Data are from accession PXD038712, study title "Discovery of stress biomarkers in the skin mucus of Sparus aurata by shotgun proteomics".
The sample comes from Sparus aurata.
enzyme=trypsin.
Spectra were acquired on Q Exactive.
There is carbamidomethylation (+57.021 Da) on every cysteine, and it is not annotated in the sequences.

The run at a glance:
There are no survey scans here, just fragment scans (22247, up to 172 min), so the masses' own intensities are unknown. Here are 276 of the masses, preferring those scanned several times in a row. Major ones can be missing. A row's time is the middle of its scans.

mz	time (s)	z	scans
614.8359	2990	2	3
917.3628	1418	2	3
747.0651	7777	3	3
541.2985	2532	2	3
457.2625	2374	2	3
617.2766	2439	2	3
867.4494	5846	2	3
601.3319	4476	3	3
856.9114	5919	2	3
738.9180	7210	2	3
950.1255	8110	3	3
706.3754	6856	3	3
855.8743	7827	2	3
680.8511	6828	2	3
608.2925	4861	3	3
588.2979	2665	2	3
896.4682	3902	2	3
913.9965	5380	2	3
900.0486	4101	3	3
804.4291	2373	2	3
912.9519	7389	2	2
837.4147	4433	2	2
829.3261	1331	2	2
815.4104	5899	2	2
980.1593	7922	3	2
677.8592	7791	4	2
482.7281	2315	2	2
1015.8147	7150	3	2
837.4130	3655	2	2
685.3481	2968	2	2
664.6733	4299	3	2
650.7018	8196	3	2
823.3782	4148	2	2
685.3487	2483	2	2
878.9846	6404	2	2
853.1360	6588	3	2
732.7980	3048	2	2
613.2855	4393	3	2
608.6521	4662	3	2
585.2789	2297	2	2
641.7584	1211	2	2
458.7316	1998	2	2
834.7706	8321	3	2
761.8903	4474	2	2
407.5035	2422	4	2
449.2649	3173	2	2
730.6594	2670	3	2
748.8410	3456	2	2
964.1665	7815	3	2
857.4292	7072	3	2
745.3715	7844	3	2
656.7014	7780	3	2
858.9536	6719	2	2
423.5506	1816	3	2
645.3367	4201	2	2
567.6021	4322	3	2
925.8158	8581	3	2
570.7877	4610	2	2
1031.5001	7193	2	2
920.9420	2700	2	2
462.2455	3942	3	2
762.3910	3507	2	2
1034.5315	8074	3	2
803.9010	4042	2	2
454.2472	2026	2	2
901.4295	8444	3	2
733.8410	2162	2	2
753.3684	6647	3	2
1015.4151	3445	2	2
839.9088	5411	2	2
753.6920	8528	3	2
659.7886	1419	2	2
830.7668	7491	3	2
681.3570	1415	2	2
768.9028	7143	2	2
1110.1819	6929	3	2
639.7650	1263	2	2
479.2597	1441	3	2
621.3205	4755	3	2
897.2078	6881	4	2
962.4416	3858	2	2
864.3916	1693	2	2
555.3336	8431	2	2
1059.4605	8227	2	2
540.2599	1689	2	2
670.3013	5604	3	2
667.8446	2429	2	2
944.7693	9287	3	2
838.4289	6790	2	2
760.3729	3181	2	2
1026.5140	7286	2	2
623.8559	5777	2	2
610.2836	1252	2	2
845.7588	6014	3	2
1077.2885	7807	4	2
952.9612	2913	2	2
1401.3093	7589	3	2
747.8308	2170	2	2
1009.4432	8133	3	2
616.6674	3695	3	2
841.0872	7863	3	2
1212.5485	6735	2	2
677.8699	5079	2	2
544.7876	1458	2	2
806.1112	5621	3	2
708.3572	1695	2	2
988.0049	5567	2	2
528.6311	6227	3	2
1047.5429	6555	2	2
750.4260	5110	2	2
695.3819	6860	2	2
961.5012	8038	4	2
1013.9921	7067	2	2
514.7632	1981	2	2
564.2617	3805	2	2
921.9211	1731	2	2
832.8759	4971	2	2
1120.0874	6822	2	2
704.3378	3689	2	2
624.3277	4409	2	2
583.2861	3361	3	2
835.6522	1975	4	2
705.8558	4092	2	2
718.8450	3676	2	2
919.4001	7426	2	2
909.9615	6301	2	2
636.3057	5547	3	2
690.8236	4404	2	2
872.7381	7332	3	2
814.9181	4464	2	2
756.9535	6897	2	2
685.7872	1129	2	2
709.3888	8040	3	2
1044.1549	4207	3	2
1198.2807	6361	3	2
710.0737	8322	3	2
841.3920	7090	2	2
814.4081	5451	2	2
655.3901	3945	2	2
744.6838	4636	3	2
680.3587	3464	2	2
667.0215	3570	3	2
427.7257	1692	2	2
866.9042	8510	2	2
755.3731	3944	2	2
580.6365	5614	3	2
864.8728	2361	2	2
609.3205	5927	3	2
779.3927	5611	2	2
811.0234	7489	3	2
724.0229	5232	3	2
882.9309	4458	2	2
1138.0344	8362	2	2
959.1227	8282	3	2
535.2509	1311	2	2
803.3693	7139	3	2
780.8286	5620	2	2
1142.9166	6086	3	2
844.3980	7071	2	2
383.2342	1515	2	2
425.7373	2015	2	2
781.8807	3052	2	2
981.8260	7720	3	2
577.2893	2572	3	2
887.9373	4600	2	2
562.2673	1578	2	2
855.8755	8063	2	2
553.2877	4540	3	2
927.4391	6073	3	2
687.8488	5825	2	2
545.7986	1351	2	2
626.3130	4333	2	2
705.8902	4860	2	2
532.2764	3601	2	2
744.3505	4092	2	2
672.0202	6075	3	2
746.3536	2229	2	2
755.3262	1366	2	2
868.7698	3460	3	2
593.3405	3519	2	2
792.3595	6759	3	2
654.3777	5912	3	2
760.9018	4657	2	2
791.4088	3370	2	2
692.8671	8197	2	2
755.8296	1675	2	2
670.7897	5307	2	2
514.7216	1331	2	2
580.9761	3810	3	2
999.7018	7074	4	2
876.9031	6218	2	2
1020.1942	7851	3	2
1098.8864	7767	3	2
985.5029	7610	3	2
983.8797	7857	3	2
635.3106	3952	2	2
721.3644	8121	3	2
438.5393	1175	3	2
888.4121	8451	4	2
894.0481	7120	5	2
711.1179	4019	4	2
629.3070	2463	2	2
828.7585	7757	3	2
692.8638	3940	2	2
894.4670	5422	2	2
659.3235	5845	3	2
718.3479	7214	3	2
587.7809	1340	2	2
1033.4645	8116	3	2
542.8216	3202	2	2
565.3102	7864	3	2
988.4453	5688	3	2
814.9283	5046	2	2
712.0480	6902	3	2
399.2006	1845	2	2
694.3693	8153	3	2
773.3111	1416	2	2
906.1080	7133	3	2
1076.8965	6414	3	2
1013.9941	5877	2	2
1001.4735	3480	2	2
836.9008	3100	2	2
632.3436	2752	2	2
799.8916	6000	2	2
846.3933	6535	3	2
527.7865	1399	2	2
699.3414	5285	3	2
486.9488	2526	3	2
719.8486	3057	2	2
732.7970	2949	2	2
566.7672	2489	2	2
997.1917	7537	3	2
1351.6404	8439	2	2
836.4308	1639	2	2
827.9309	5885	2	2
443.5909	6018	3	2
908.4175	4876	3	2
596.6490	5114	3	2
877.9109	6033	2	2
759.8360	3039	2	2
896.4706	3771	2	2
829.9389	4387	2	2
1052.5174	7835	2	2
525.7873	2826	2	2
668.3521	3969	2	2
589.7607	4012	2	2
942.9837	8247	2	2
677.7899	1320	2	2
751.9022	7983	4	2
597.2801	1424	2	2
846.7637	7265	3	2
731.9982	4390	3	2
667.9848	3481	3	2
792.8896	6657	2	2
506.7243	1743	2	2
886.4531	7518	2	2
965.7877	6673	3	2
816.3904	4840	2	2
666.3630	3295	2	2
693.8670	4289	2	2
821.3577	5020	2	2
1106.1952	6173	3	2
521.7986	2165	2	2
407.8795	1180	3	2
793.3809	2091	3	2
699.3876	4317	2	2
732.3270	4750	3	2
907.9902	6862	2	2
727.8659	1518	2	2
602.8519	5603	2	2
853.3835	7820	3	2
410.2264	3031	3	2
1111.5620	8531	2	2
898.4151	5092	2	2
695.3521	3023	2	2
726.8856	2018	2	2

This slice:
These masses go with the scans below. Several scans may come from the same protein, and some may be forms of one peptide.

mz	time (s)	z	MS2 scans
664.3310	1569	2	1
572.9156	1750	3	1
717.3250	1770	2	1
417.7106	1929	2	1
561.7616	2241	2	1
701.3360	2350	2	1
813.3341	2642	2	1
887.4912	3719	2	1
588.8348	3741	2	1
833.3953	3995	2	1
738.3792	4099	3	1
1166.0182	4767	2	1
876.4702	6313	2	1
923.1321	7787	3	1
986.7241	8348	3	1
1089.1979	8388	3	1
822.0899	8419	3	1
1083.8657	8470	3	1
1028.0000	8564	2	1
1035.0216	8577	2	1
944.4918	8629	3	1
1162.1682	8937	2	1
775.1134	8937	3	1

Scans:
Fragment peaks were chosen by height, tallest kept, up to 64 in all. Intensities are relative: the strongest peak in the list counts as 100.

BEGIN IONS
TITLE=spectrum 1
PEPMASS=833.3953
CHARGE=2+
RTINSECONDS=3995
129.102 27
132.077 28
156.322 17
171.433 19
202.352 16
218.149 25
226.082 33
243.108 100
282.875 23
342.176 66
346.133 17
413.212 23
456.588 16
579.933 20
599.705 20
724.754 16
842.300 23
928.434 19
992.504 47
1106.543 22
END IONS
Suggested sequence: no confident match

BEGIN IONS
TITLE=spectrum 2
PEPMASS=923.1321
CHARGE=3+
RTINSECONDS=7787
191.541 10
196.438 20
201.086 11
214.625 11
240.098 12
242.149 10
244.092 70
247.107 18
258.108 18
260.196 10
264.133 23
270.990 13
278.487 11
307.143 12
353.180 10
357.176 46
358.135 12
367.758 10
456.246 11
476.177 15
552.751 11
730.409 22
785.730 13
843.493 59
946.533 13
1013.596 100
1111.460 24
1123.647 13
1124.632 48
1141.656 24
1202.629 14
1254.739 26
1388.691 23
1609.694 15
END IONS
Suggested sequence: QYSDKYDEVGAEQLQGLLNDQILK, probability 90%
Identified fragments:
mz,ion
1013.60,y9
244.09,DQ internal
843.49,y7
1124.63,y10-NH3
357.18,DQI internal
1254.74,y11
1141.66,y10
1111.46,b9-NH3
264.13,a2
730.41,y6
258.11,EQ internal
1609.69,b14-NH3
476.18,b4-H2O
1123.65,y10-H2O
240.10,EQ-H2O internal
358.14,NDQ internal
456.25,LLND internal
201.09,AE internal
260.20,y2
242.15,QL internal

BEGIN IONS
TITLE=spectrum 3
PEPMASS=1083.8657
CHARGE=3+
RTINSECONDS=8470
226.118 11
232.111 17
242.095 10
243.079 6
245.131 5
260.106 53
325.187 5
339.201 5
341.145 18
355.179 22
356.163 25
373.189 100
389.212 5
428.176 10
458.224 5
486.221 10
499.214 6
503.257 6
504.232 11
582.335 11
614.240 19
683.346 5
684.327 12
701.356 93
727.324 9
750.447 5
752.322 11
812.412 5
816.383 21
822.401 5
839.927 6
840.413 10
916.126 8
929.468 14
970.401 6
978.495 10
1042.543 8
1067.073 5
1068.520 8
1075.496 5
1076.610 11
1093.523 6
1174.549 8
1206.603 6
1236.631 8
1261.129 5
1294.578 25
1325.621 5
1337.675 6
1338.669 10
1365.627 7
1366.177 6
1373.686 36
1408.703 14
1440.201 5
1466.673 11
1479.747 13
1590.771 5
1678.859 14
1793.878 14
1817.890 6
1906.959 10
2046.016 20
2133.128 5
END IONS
Suggested sequence: QMLMPQDSADLLLDAQAATGHIIDPTNNQK, probability 99%
Identified fragments:
mz,ion
373.19,b3
701.36,y6
260.11,b2
1373.69,y26^2
356.16,b3-NH3
355.18,b3-H2O
816.38,y7
614.24,PQDSAD internal
341.15,PQD internal
232.11,a2
1793.88,y17
929.47,y8
1678.86,y16
1408.70,y13
1479.75,y14
684.33,y6-NH3
504.23,b4
226.12,PQ internal
428.18,PQDS internal
242.10,b2-H2O
486.22,b4-H2O
1906.96,y18
1338.67,y12 13C
1236.63,y11
1042.54,y9
503.26,y4
839.93,y16^2
1337.68,y12
243.08,b2-NH3
499.21,PQDSA internal
1590.77,y15-NH3
2133.13,y20
1261.13,y24^2
683.35,y6-H2O
245.13,ML internal
1067.07,y20^2
1325.62,b12-H2O
389.21,y3

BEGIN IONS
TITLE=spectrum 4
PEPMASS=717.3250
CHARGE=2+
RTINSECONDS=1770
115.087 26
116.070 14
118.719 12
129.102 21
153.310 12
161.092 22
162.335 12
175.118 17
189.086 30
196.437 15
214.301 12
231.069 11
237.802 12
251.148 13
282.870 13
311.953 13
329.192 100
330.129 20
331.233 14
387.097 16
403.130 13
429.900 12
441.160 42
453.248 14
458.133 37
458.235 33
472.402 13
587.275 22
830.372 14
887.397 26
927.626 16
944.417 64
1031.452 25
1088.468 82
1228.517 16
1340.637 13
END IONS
Suggested sequence: STRGSGGGWEEPGR as its M+1 isotope, probability 90%
Identified fragments:
mz,ion
329.19,y3
1088.47,y11
944.42,y9
458.24,y4
189.09,b2
887.40,y8
1031.45,y10
161.09,a2
587.28,y5
175.12,y1
830.37,y7

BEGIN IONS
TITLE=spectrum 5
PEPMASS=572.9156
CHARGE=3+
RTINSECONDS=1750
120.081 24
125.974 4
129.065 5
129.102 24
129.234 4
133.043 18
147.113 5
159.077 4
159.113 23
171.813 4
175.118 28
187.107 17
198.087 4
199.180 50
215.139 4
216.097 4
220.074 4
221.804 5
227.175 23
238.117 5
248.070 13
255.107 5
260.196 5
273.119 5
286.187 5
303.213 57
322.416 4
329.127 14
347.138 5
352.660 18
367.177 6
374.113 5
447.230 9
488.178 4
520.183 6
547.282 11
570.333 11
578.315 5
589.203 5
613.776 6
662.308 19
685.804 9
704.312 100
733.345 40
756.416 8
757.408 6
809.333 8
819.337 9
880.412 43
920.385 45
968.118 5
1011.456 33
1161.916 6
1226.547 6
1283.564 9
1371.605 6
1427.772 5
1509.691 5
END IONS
Suggested sequence: VSCSGSQMFADEDKR, probability 99%
Identified fragments:
mz,ion
303.21,y2
880.41,y7
733.35,y6
1011.46,y8
175.12,y1
120.08,imm(F)
159.11,a2
662.31,y5
133.04,imm(C(cam))
187.11,b2
329.13,b3-H2O
248.07,SC internal
547.28,y4
685.80,y12^2
1283.56,y11
809.33,y14^2
1226.55,y10
367.18,y6^2
613.78,y10^2
347.14,b3
273.12,GSQ internal
255.11,GSQ-H2O internal
286.19,y2-NH3
216.10,SQ internal
198.09,SQ-H2O internal
220.07,SC-CO internal

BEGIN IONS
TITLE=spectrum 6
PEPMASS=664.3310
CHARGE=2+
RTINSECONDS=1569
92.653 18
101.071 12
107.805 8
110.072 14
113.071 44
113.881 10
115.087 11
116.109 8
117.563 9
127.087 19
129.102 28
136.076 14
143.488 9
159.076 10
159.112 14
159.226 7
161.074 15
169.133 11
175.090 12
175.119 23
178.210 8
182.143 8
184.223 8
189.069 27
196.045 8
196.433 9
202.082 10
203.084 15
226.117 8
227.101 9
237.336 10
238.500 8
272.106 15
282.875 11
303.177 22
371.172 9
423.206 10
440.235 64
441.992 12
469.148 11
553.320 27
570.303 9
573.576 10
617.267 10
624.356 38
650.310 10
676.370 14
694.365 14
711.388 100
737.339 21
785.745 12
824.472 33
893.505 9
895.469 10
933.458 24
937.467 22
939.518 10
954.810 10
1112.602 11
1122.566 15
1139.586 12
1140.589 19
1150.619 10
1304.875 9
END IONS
Suggested sequence: GMGGSNLSAIHQR, probability 99%
Identified fragments:
mz,ion
711.39,y6
440.24,y3
624.36,y5
824.47,y7
553.32,y4
189.07,b2
175.12,y1
303.18,y2
1122.57,y11-NH3
161.07,a2
110.07,imm(H)
694.37,y6-NH3
1139.59,y11
101.07,imm(Q)
202.08,SN internal
617.27,b7
423.21,y3-NH3
159.08,SA internal
570.30,y11^2

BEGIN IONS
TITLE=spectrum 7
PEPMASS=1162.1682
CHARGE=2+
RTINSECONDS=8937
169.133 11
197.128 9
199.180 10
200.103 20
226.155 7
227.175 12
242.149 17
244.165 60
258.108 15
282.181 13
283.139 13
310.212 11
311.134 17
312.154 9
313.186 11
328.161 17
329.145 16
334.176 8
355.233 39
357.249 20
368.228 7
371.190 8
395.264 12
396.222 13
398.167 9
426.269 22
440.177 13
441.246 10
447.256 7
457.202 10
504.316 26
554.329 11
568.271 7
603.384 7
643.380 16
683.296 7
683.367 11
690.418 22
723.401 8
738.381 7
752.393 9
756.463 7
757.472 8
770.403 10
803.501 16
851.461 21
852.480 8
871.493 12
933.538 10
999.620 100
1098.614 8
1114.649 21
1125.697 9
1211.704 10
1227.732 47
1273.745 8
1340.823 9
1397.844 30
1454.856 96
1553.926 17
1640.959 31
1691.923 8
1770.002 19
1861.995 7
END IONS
Suggested sequence: LLQAQESVGGILDPVLSVFLPK, probability 99%
Identified fragments:
mz,ion
999.62,y9
1454.86,y14
244.17,y2
1227.73,y11
355.23,b3
1640.96,y16
1397.84,y13
504.32,y4
690.42,y6
426.27,b4
1114.65,y10
851.46,b8-H2O
200.10,QA internal
357.25,y3
1770.00,y17
1553.93,y15
328.16,QAQ internal
311.13,AQE-H2O internal
242.15,LQ internal
643.38,PVLSVF internal
329.15,AQE internal
803.50,y7
258.11,QE internal
227.18,b2
554.33,b5
683.37,b6
313.19,LQA internal
310.21,PVL internal
169.13,PV-CO internal
199.18,a2
441.25,LQAQ internal
457.20,QAQE internal
770.40,b7
1340.82,y12
197.13,PV internal
752.39,b7-H2O
312.15,DPV internal
334.18,SVF internal
603.38,y5
226.16,y2-H2O
447.26,LSVF internal

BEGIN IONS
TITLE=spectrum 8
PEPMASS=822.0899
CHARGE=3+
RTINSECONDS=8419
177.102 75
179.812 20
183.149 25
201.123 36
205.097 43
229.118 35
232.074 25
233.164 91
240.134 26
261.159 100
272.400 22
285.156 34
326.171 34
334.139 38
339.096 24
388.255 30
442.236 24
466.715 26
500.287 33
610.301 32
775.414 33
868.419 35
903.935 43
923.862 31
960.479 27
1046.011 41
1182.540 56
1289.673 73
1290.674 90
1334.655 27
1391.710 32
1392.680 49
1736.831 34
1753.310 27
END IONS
Suggested sequence: IFIGNLACNATPEELRELFEK, probability 90%
Identified fragments:
mz,ion
261.16,b2
233.16,a2
1290.67,y10 13C
1289.67,y10
903.94,y15^2
1046.01,y18^2
868.42,y14^2
285.16,IGN internal
960.48,y16^2
Probably co-isolated: GFEVLYMTEPIDEYCVQQLK, 3+, precursor 821.39. Ions: b2 205.10, b3 334.14, y3 388.26, y6 775.41, y9 1182.54, y11 1392.68

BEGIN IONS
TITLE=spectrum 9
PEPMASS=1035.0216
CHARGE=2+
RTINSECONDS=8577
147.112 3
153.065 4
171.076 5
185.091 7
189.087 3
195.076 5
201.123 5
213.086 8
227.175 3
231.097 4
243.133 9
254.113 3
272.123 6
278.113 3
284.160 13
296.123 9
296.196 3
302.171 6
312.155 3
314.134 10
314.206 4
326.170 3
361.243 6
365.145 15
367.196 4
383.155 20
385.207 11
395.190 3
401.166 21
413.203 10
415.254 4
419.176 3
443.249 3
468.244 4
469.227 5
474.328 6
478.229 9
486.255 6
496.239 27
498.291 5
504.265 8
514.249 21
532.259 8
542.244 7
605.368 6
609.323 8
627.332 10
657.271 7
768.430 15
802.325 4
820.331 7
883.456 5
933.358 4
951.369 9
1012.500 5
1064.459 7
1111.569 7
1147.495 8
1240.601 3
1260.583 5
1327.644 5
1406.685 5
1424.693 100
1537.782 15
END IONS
Suggested sequence: ETTSLLPSEVEDYMLTLK, probability 99%
Identified fragments:
mz,ion
1424.69,y12
514.25,b5-H2O
401.17,b4-H2O
1537.78,y13
768.43,y6
284.16,TSL-H2O internal
627.33,b6-H2O
314.13,b3-H2O
413.20,PSEV internal
504.27,a5
532.26,b5
213.09,b2-H2O
185.09,PS internal
1111.57,y9
657.27,PSEVED internal
542.24,PSEVE internal
605.37,y5
302.17,TSL internal
361.24,y3
474.33,y4
201.12,SL internal
1327.64,y11
1406.69,y12-H2O
883.46,y7
171.08,TS-H2O internal
1012.50,y8
415.25,TSLL internal
314.21,SLL internal
231.10,b2
227.18,LL internal
1240.60,y10
296.20,SLL-H2O internal
189.09,TS internal
419.18,b4
147.11,y1

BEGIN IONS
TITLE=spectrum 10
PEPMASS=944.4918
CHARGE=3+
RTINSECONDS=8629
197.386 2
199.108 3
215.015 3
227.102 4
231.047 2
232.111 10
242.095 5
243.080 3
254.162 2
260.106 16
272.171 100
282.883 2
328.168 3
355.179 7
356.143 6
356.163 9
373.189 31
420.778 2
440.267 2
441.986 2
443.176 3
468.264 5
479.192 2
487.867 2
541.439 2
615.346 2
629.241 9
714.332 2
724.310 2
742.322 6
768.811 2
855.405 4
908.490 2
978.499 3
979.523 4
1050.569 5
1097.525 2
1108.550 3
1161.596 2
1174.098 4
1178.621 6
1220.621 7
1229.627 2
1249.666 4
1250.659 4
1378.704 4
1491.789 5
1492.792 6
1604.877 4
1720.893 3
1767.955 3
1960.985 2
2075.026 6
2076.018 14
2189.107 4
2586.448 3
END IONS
Suggested sequence: QMLLPEESADLLLEAQAATGHIIDPR, probability 90%
Identified fragments:
mz,ion
272.17,y2
373.19,b3
260.11,b2
232.11,a2
629.24,PEESAD internal
356.16,b3-NH3
355.18,b3-H2O
356.14,PEE internal
1178.62,y11
1492.79,y14 13C
242.10,b2-H2O
1491.79,y14
468.26,b4-H2O
1050.57,y10
227.10,PE internal
1378.70,y13
1250.66,y12 13C
979.52,y9
1249.67,y12
1604.88,y15
243.08,b2-NH3
443.18,PEES internal
199.11,PE-CO internal
908.49,y8
254.16,y2-H2O
1161.60,y11-NH3

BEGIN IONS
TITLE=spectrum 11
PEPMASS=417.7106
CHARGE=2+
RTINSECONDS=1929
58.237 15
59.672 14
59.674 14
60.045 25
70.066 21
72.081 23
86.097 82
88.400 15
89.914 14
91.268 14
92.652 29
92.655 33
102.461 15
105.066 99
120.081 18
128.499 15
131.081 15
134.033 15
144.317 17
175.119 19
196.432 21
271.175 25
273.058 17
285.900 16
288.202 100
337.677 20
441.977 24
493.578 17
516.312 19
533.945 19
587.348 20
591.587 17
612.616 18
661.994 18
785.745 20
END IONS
Suggested sequence: SCAIDLR, probability 95%
Identified fragments:
mz,ion
288.20,y2
86.10,imm(L/I)
271.18,y2-NH3
60.05,a1
587.35,y5
516.31,y4
175.12,y1

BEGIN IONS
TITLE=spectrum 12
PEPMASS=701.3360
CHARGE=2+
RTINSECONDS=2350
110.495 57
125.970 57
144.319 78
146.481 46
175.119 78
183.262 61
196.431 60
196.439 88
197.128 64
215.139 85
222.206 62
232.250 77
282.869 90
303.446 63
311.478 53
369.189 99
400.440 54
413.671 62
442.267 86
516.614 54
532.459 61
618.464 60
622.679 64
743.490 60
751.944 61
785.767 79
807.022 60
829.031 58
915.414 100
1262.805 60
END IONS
Suggested sequence: unknown

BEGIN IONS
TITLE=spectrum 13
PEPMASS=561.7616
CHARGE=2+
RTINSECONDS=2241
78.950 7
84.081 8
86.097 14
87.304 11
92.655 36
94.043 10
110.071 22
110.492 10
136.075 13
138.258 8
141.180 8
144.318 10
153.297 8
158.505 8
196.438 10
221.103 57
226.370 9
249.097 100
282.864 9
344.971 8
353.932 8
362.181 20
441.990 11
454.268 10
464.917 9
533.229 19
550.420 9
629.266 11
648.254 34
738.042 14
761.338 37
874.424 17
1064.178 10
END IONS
Suggested sequence: (-17.03)-QHLLDDNER, probability 99%
Identified fragments:
mz,ion
249.10,b2
221.10,a2
761.34,y6
648.25,y5
110.07,imm(H)
362.18,b3
533.23,y4
874.42,y7
86.10,imm(L/I)

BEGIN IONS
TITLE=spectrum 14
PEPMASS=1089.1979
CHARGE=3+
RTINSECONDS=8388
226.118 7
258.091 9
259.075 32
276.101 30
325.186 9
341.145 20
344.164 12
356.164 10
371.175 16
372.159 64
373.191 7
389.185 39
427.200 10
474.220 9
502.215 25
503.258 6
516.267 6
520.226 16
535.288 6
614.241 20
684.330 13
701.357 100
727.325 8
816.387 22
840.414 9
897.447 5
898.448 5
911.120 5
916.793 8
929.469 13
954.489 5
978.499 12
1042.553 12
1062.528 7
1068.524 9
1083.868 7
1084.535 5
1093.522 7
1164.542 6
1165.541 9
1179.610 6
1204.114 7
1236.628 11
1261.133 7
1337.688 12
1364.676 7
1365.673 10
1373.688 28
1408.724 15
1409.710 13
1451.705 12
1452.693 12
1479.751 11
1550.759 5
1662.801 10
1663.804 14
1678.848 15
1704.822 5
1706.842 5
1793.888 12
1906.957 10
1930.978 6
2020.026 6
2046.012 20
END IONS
Compared with scan 3, the neutral mass is about 16.00 Da heavier. Shared peaks include scan 3's y12, y13, y14, y16, y17, y18, y24^2 and y26^2. Moved by the same mass: that scan's b2 to 276.10, b3 to 389.19, b4 to 520.23.
Suggested sequence: QM(+15.99)LMPQDSADLLLDAQAATGHIIDPTNNQK, probability 99%
Identified fragments:
mz,ion
701.36,y6
372.16,b3-NH3
389.19,b3
259.08,b2-NH3
276.10,b2
1373.69,y26^2
502.22,b4-H2O
816.39,y7
341.15,PQD internal
614.24,PQDSAD internal
520.23,b4
371.18,b3-H2O
1408.72,y13
1678.85,y16
929.47,y8
684.33,y6-NH3
1793.89,y17
1042.55,y9
1337.69,y12
1236.63,y11
1479.75,y14
1906.96,y18
325.19,b3-CH4SO
258.09,b2-H2O
727.33,b6-H2O
226.12,PQ internal
1364.68,y26-H2O^2
1261.13,y24^2
503.26,y4
2020.03,y19
1179.61,y10
897.45,y17^2

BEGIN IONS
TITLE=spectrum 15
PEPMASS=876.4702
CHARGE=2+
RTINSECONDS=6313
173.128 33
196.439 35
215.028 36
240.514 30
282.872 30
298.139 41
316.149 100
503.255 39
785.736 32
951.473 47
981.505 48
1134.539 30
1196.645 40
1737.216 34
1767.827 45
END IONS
Suggested sequence: IDSIQTLIDHINNQK, probability 60%
Identified fragments:
mz,ion
316.15,b3
981.51,y8
298.14,b3-H2O
503.26,y4

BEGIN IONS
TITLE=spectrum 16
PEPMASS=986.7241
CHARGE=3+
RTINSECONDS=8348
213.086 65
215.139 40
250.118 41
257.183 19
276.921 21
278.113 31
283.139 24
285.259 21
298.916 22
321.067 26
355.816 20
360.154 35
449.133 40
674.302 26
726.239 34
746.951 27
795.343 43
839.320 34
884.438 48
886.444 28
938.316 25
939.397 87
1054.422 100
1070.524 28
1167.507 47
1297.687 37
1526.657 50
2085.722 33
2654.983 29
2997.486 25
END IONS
Suggested sequence: NYSDMDICCLCPDFLDGSSSCQWK, probability 90%
Identified fragments:
mz,ion
1054.42,y9
939.40,y8
213.09,PD internal
1526.66,y13
1167.51,y10
795.34,y6
250.12,a2
449.13,SDMD internal
360.15,PDF internal
726.24,b6
839.32,b7
278.11,b2
321.07,CC internal

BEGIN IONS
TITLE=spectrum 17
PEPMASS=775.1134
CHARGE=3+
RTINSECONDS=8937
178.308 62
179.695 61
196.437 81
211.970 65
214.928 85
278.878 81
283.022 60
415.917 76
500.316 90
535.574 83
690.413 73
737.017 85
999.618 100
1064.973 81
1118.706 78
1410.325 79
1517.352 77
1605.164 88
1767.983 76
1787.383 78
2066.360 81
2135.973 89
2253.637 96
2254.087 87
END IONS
Suggested sequence: LLQAQESVGGILDPVLSVFLPK, probability 60%
Identified fragments:
mz,ion
999.62,y9
500.32,y9^2
690.41,y6

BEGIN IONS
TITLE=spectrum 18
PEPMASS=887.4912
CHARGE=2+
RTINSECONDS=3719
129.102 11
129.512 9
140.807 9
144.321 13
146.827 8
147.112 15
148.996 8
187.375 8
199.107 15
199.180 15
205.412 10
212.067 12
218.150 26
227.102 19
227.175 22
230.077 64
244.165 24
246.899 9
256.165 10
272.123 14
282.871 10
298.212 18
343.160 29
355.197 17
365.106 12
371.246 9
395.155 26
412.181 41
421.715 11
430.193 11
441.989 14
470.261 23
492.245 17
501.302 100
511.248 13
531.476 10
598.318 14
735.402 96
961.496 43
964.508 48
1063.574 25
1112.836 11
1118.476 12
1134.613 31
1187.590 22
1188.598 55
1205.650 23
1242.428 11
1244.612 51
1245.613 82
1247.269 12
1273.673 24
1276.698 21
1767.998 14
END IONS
Suggested sequence: LLAAEAAAVGYKDPSVAK, probability 99%
Identified fragments:
mz,ion
501.30,y5
964.51,y9
1134.61,y11
343.16,AAEA internal
218.15,y2
1063.57,y10
1273.67,b13
1205.65,y12
227.18,b2
298.21,b3
355.20,PSVA internal
199.18,a2
147.11,y1
272.12,AAE internal
598.32,y6-H2O
129.10,y1-H2O
256.17,LAA internal

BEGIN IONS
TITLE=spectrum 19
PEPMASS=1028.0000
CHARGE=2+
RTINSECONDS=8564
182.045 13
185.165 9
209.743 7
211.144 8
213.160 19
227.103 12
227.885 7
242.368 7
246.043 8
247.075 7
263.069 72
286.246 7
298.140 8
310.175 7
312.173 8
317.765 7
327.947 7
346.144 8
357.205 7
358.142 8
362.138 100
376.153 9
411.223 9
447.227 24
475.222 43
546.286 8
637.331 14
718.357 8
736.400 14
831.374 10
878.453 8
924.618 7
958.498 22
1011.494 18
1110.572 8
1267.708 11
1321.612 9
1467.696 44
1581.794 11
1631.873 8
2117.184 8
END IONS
Suggested sequence: DM(+15.99)VILPEMVGSMVGVYNGK, probability 90%
Identified fragments:
mz,ion
362.14,b3
263.07,b2
1467.70,y14
475.22,b4
447.23,a4
213.16,VI internal
1011.49,y10
736.40,y7
637.33,y6
227.10,PE internal
185.17,VI-CO internal
411.22,b4-CH4SO
1110.57,y11
211.14,LP internal
358.14,PEM internal
298.14,b3-CH4SO

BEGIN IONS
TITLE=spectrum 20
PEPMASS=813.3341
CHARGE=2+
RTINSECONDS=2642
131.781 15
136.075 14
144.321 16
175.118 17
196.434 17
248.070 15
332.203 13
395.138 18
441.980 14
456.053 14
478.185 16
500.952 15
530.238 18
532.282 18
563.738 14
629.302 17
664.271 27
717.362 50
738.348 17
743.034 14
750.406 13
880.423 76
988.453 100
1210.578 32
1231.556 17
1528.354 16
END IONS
Suggested sequence: SCFNEPGGICAGDGGK, probability 90%
Identified fragments:
mz,ion
988.45,y11
664.27,y7
395.14,b3
248.07,b2

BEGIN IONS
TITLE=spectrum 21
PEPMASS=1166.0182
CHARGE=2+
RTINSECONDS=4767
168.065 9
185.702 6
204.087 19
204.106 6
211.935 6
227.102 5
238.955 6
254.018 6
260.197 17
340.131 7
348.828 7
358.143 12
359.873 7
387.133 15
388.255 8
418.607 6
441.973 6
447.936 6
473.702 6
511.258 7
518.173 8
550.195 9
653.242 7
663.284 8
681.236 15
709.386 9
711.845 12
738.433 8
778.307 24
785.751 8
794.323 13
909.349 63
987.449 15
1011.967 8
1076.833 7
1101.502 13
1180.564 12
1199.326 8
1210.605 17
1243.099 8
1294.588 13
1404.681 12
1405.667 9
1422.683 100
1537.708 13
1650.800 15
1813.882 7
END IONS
Suggested sequence: MPECYLDPDTERDASYGALK, probability 90%
Identified fragments:
mz,ion
1422.68,y13
909.35,b7
778.31,PECYLD internal
1210.61,y11
260.20,y2
1650.80,y15
681.24,b5
987.45,y17^2
387.13,PEC internal
794.32,b6
1537.71,y14
1404.68,y13-H2O
711.85,y13^2
358.14,b3
550.20,PECY internal
1405.67,y13-NH3
709.39,y7
388.26,y4
663.28,PECYL internal
518.17,b4
653.24,a5
340.13,b3-H2O
227.10,PE internal

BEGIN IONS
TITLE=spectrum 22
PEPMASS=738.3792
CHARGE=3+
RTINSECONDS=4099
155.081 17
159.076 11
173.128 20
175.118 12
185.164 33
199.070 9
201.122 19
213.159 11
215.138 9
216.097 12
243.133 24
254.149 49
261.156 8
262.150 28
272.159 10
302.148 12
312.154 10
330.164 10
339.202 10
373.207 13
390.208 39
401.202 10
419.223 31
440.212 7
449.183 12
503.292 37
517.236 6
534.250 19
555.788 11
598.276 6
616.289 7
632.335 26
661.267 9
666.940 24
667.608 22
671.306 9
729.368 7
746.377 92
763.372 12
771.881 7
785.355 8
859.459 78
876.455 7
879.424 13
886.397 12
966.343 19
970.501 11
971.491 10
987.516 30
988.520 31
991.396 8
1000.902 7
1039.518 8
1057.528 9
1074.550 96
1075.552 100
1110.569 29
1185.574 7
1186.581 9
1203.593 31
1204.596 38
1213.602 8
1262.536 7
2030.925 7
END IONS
Suggested sequence: VGVTVSQTTTEPHLLESCVR, probability 90%
Identified fragments:
mz,ion
1110.57,y9
879.42,y15^2
175.12,y1
763.37,y6
555.79,y9^2
339.20,b4-H2O
1057.53,y19^2
771.88,y13^2
876.46,y7
Probably co-isolated: ASLESQLNEIQSR, 2+, precursor 737.88. Ions: b2 159.08, y2 262.15, b3 272.16, y3 390.21, b4 401.20, y4 503.29, b6 616.29, y5 632.34, y6 746.38, y7 859.46, y8 987.52, y9 1074.55, y10 1203.59, b11 1213.60

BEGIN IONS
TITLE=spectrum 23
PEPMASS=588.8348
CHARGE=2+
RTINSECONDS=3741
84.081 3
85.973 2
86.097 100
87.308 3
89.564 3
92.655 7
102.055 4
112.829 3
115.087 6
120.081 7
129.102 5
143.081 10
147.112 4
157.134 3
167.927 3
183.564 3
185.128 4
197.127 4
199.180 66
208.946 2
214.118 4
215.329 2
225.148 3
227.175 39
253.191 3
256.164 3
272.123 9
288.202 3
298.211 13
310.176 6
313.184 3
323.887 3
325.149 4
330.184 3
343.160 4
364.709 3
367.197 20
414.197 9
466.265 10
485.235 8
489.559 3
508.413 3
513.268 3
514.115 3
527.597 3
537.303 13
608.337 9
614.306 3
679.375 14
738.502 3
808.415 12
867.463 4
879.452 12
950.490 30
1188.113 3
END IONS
Compared with scan 18, the neutral mass is about 597.31 Da lighter. The peaks in common include scan 18's b2, b3 and y1. Shifted by that mass: that scan's y9 to 367.20 (y3 here), y10 to 466.27 (y4 here), y11 to 537.30 (y5 here), y12 to 608.34 (y6 here).
Suggested sequence: LLAAEAAAVGYK, probability 99%
Identified fragments:
mz,ion
86.10,imm(L/I)
199.18,a2
227.18,b2
950.49,y10
367.20,y3
679.38,y7
537.30,y5
298.21,b3
808.42,y8
879.45,y9
466.27,y4
143.08,AA internal
608.34,y6
272.12,AAE internal
115.09,AA-CO internal
310.18,y2
129.10,y1-H2O
343.16,AAEA internal
214.12,AAA internal
185.13,LA internal
147.11,y1
102.06,imm(E)
313.18,AAAV internal
157.13,LA-CO internal
256.16,LAA internal
84.08,imm(K-NH3)

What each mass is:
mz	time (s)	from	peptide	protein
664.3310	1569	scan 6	GMGGSNLSAIHQR	Desmoplakin b (A0A671W225)
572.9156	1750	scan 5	VSCSGSQMFADEDKR	Desmoplakin b (A0A671W225)
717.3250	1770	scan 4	STRGSGGGWEEPGR as its M+1 isotope	Desmoplakin b (A0A671W225)
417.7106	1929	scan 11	SCAIDLR	Desmoplakin b (A0A671W225)
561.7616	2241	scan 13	(-17.03)-QHLLDDNER	Desmoplakin b (A0A671W225)
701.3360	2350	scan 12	no label	-
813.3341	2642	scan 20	SCFNEPGGICAGDGGK	NHLRC2
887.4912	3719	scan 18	LLAAEAAAVGYKDPSVAK	Desmoplakin b (A0A671W225)
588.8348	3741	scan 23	LLAAEAAAVGYK	Desmoplakin b (A0A671W225)
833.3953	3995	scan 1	no label	-
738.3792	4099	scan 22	VGVTVSQTTTEPHLLESCVR	QARS1
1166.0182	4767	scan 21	MPECYLDPDTERDASYGALK	Desmoplakin b (A0A671W225)
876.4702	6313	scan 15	IDSIQTLIDHINNQK (uncertain)	Desmoplakin b (A0A671W225), if the peptide is right
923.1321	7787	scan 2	QYSDKYDEVGAEQLQGLLNDQILK	Calpain-1 catalytic subunit-like (A0A671WT99)
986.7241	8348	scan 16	NYSDMDICCLCPDFLDGSSSCQWK	Calpain-1 catalytic subunit-like (A0A671WT99)
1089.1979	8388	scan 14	QM(+15.99)LMPQDSADLLLDAQAATGHIIDPTNNQK	Desmoplakin b (A0A671W225)
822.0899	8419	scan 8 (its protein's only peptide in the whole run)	IFIGNLACNATPEELRELFEK	RNA-binding protein 14 (A0A671VF54) (rests on one peptide)
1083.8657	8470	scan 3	QMLMPQDSADLLLDAQAATGHIIDPTNNQK	Desmoplakin b (A0A671W225)
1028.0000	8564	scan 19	DM(+15.99)VILPEMVGSMVGVYNGK	RPS15
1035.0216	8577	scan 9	ETTSLLPSEVEDYMLTLK	Desmoplakin b (A0A671W225)
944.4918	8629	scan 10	QMLLPEESADLLLEAQAATGHIIDPR	Desmoplakin b (A0A671W225)
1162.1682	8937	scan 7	LLQAQESVGGILDPVLSVFLPK	Desmoplakin b (A0A671W225)
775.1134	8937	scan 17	LLQAQESVGGILDPVLSVFLPK (uncertain)	Desmoplakin b (A0A671W225), if the peptide is right

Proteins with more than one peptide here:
- Scans 2 and 16: 2 peptides of Calpain-1 catalytic subunit-like (LOC115565931, A0A671WT99). These scans cover residues 333-356 and 536-559 of its 694 residues.
- Scans 3, 4, 5, 6, 7, 9, 10, 11, 13, 14, 18, 21 and 23: 12 peptides of Desmoplakin b (LOC115591463, A0A671W225). These scans cover residues 99-111, 153-159, 195-208, 618-632, 890-907, 1347-1355, 1614-1635, 1819-1836, 2013-2038, 2384-2403 and 3228-3257 of its 4676 residues. Scans 15 and 17 may belong here too.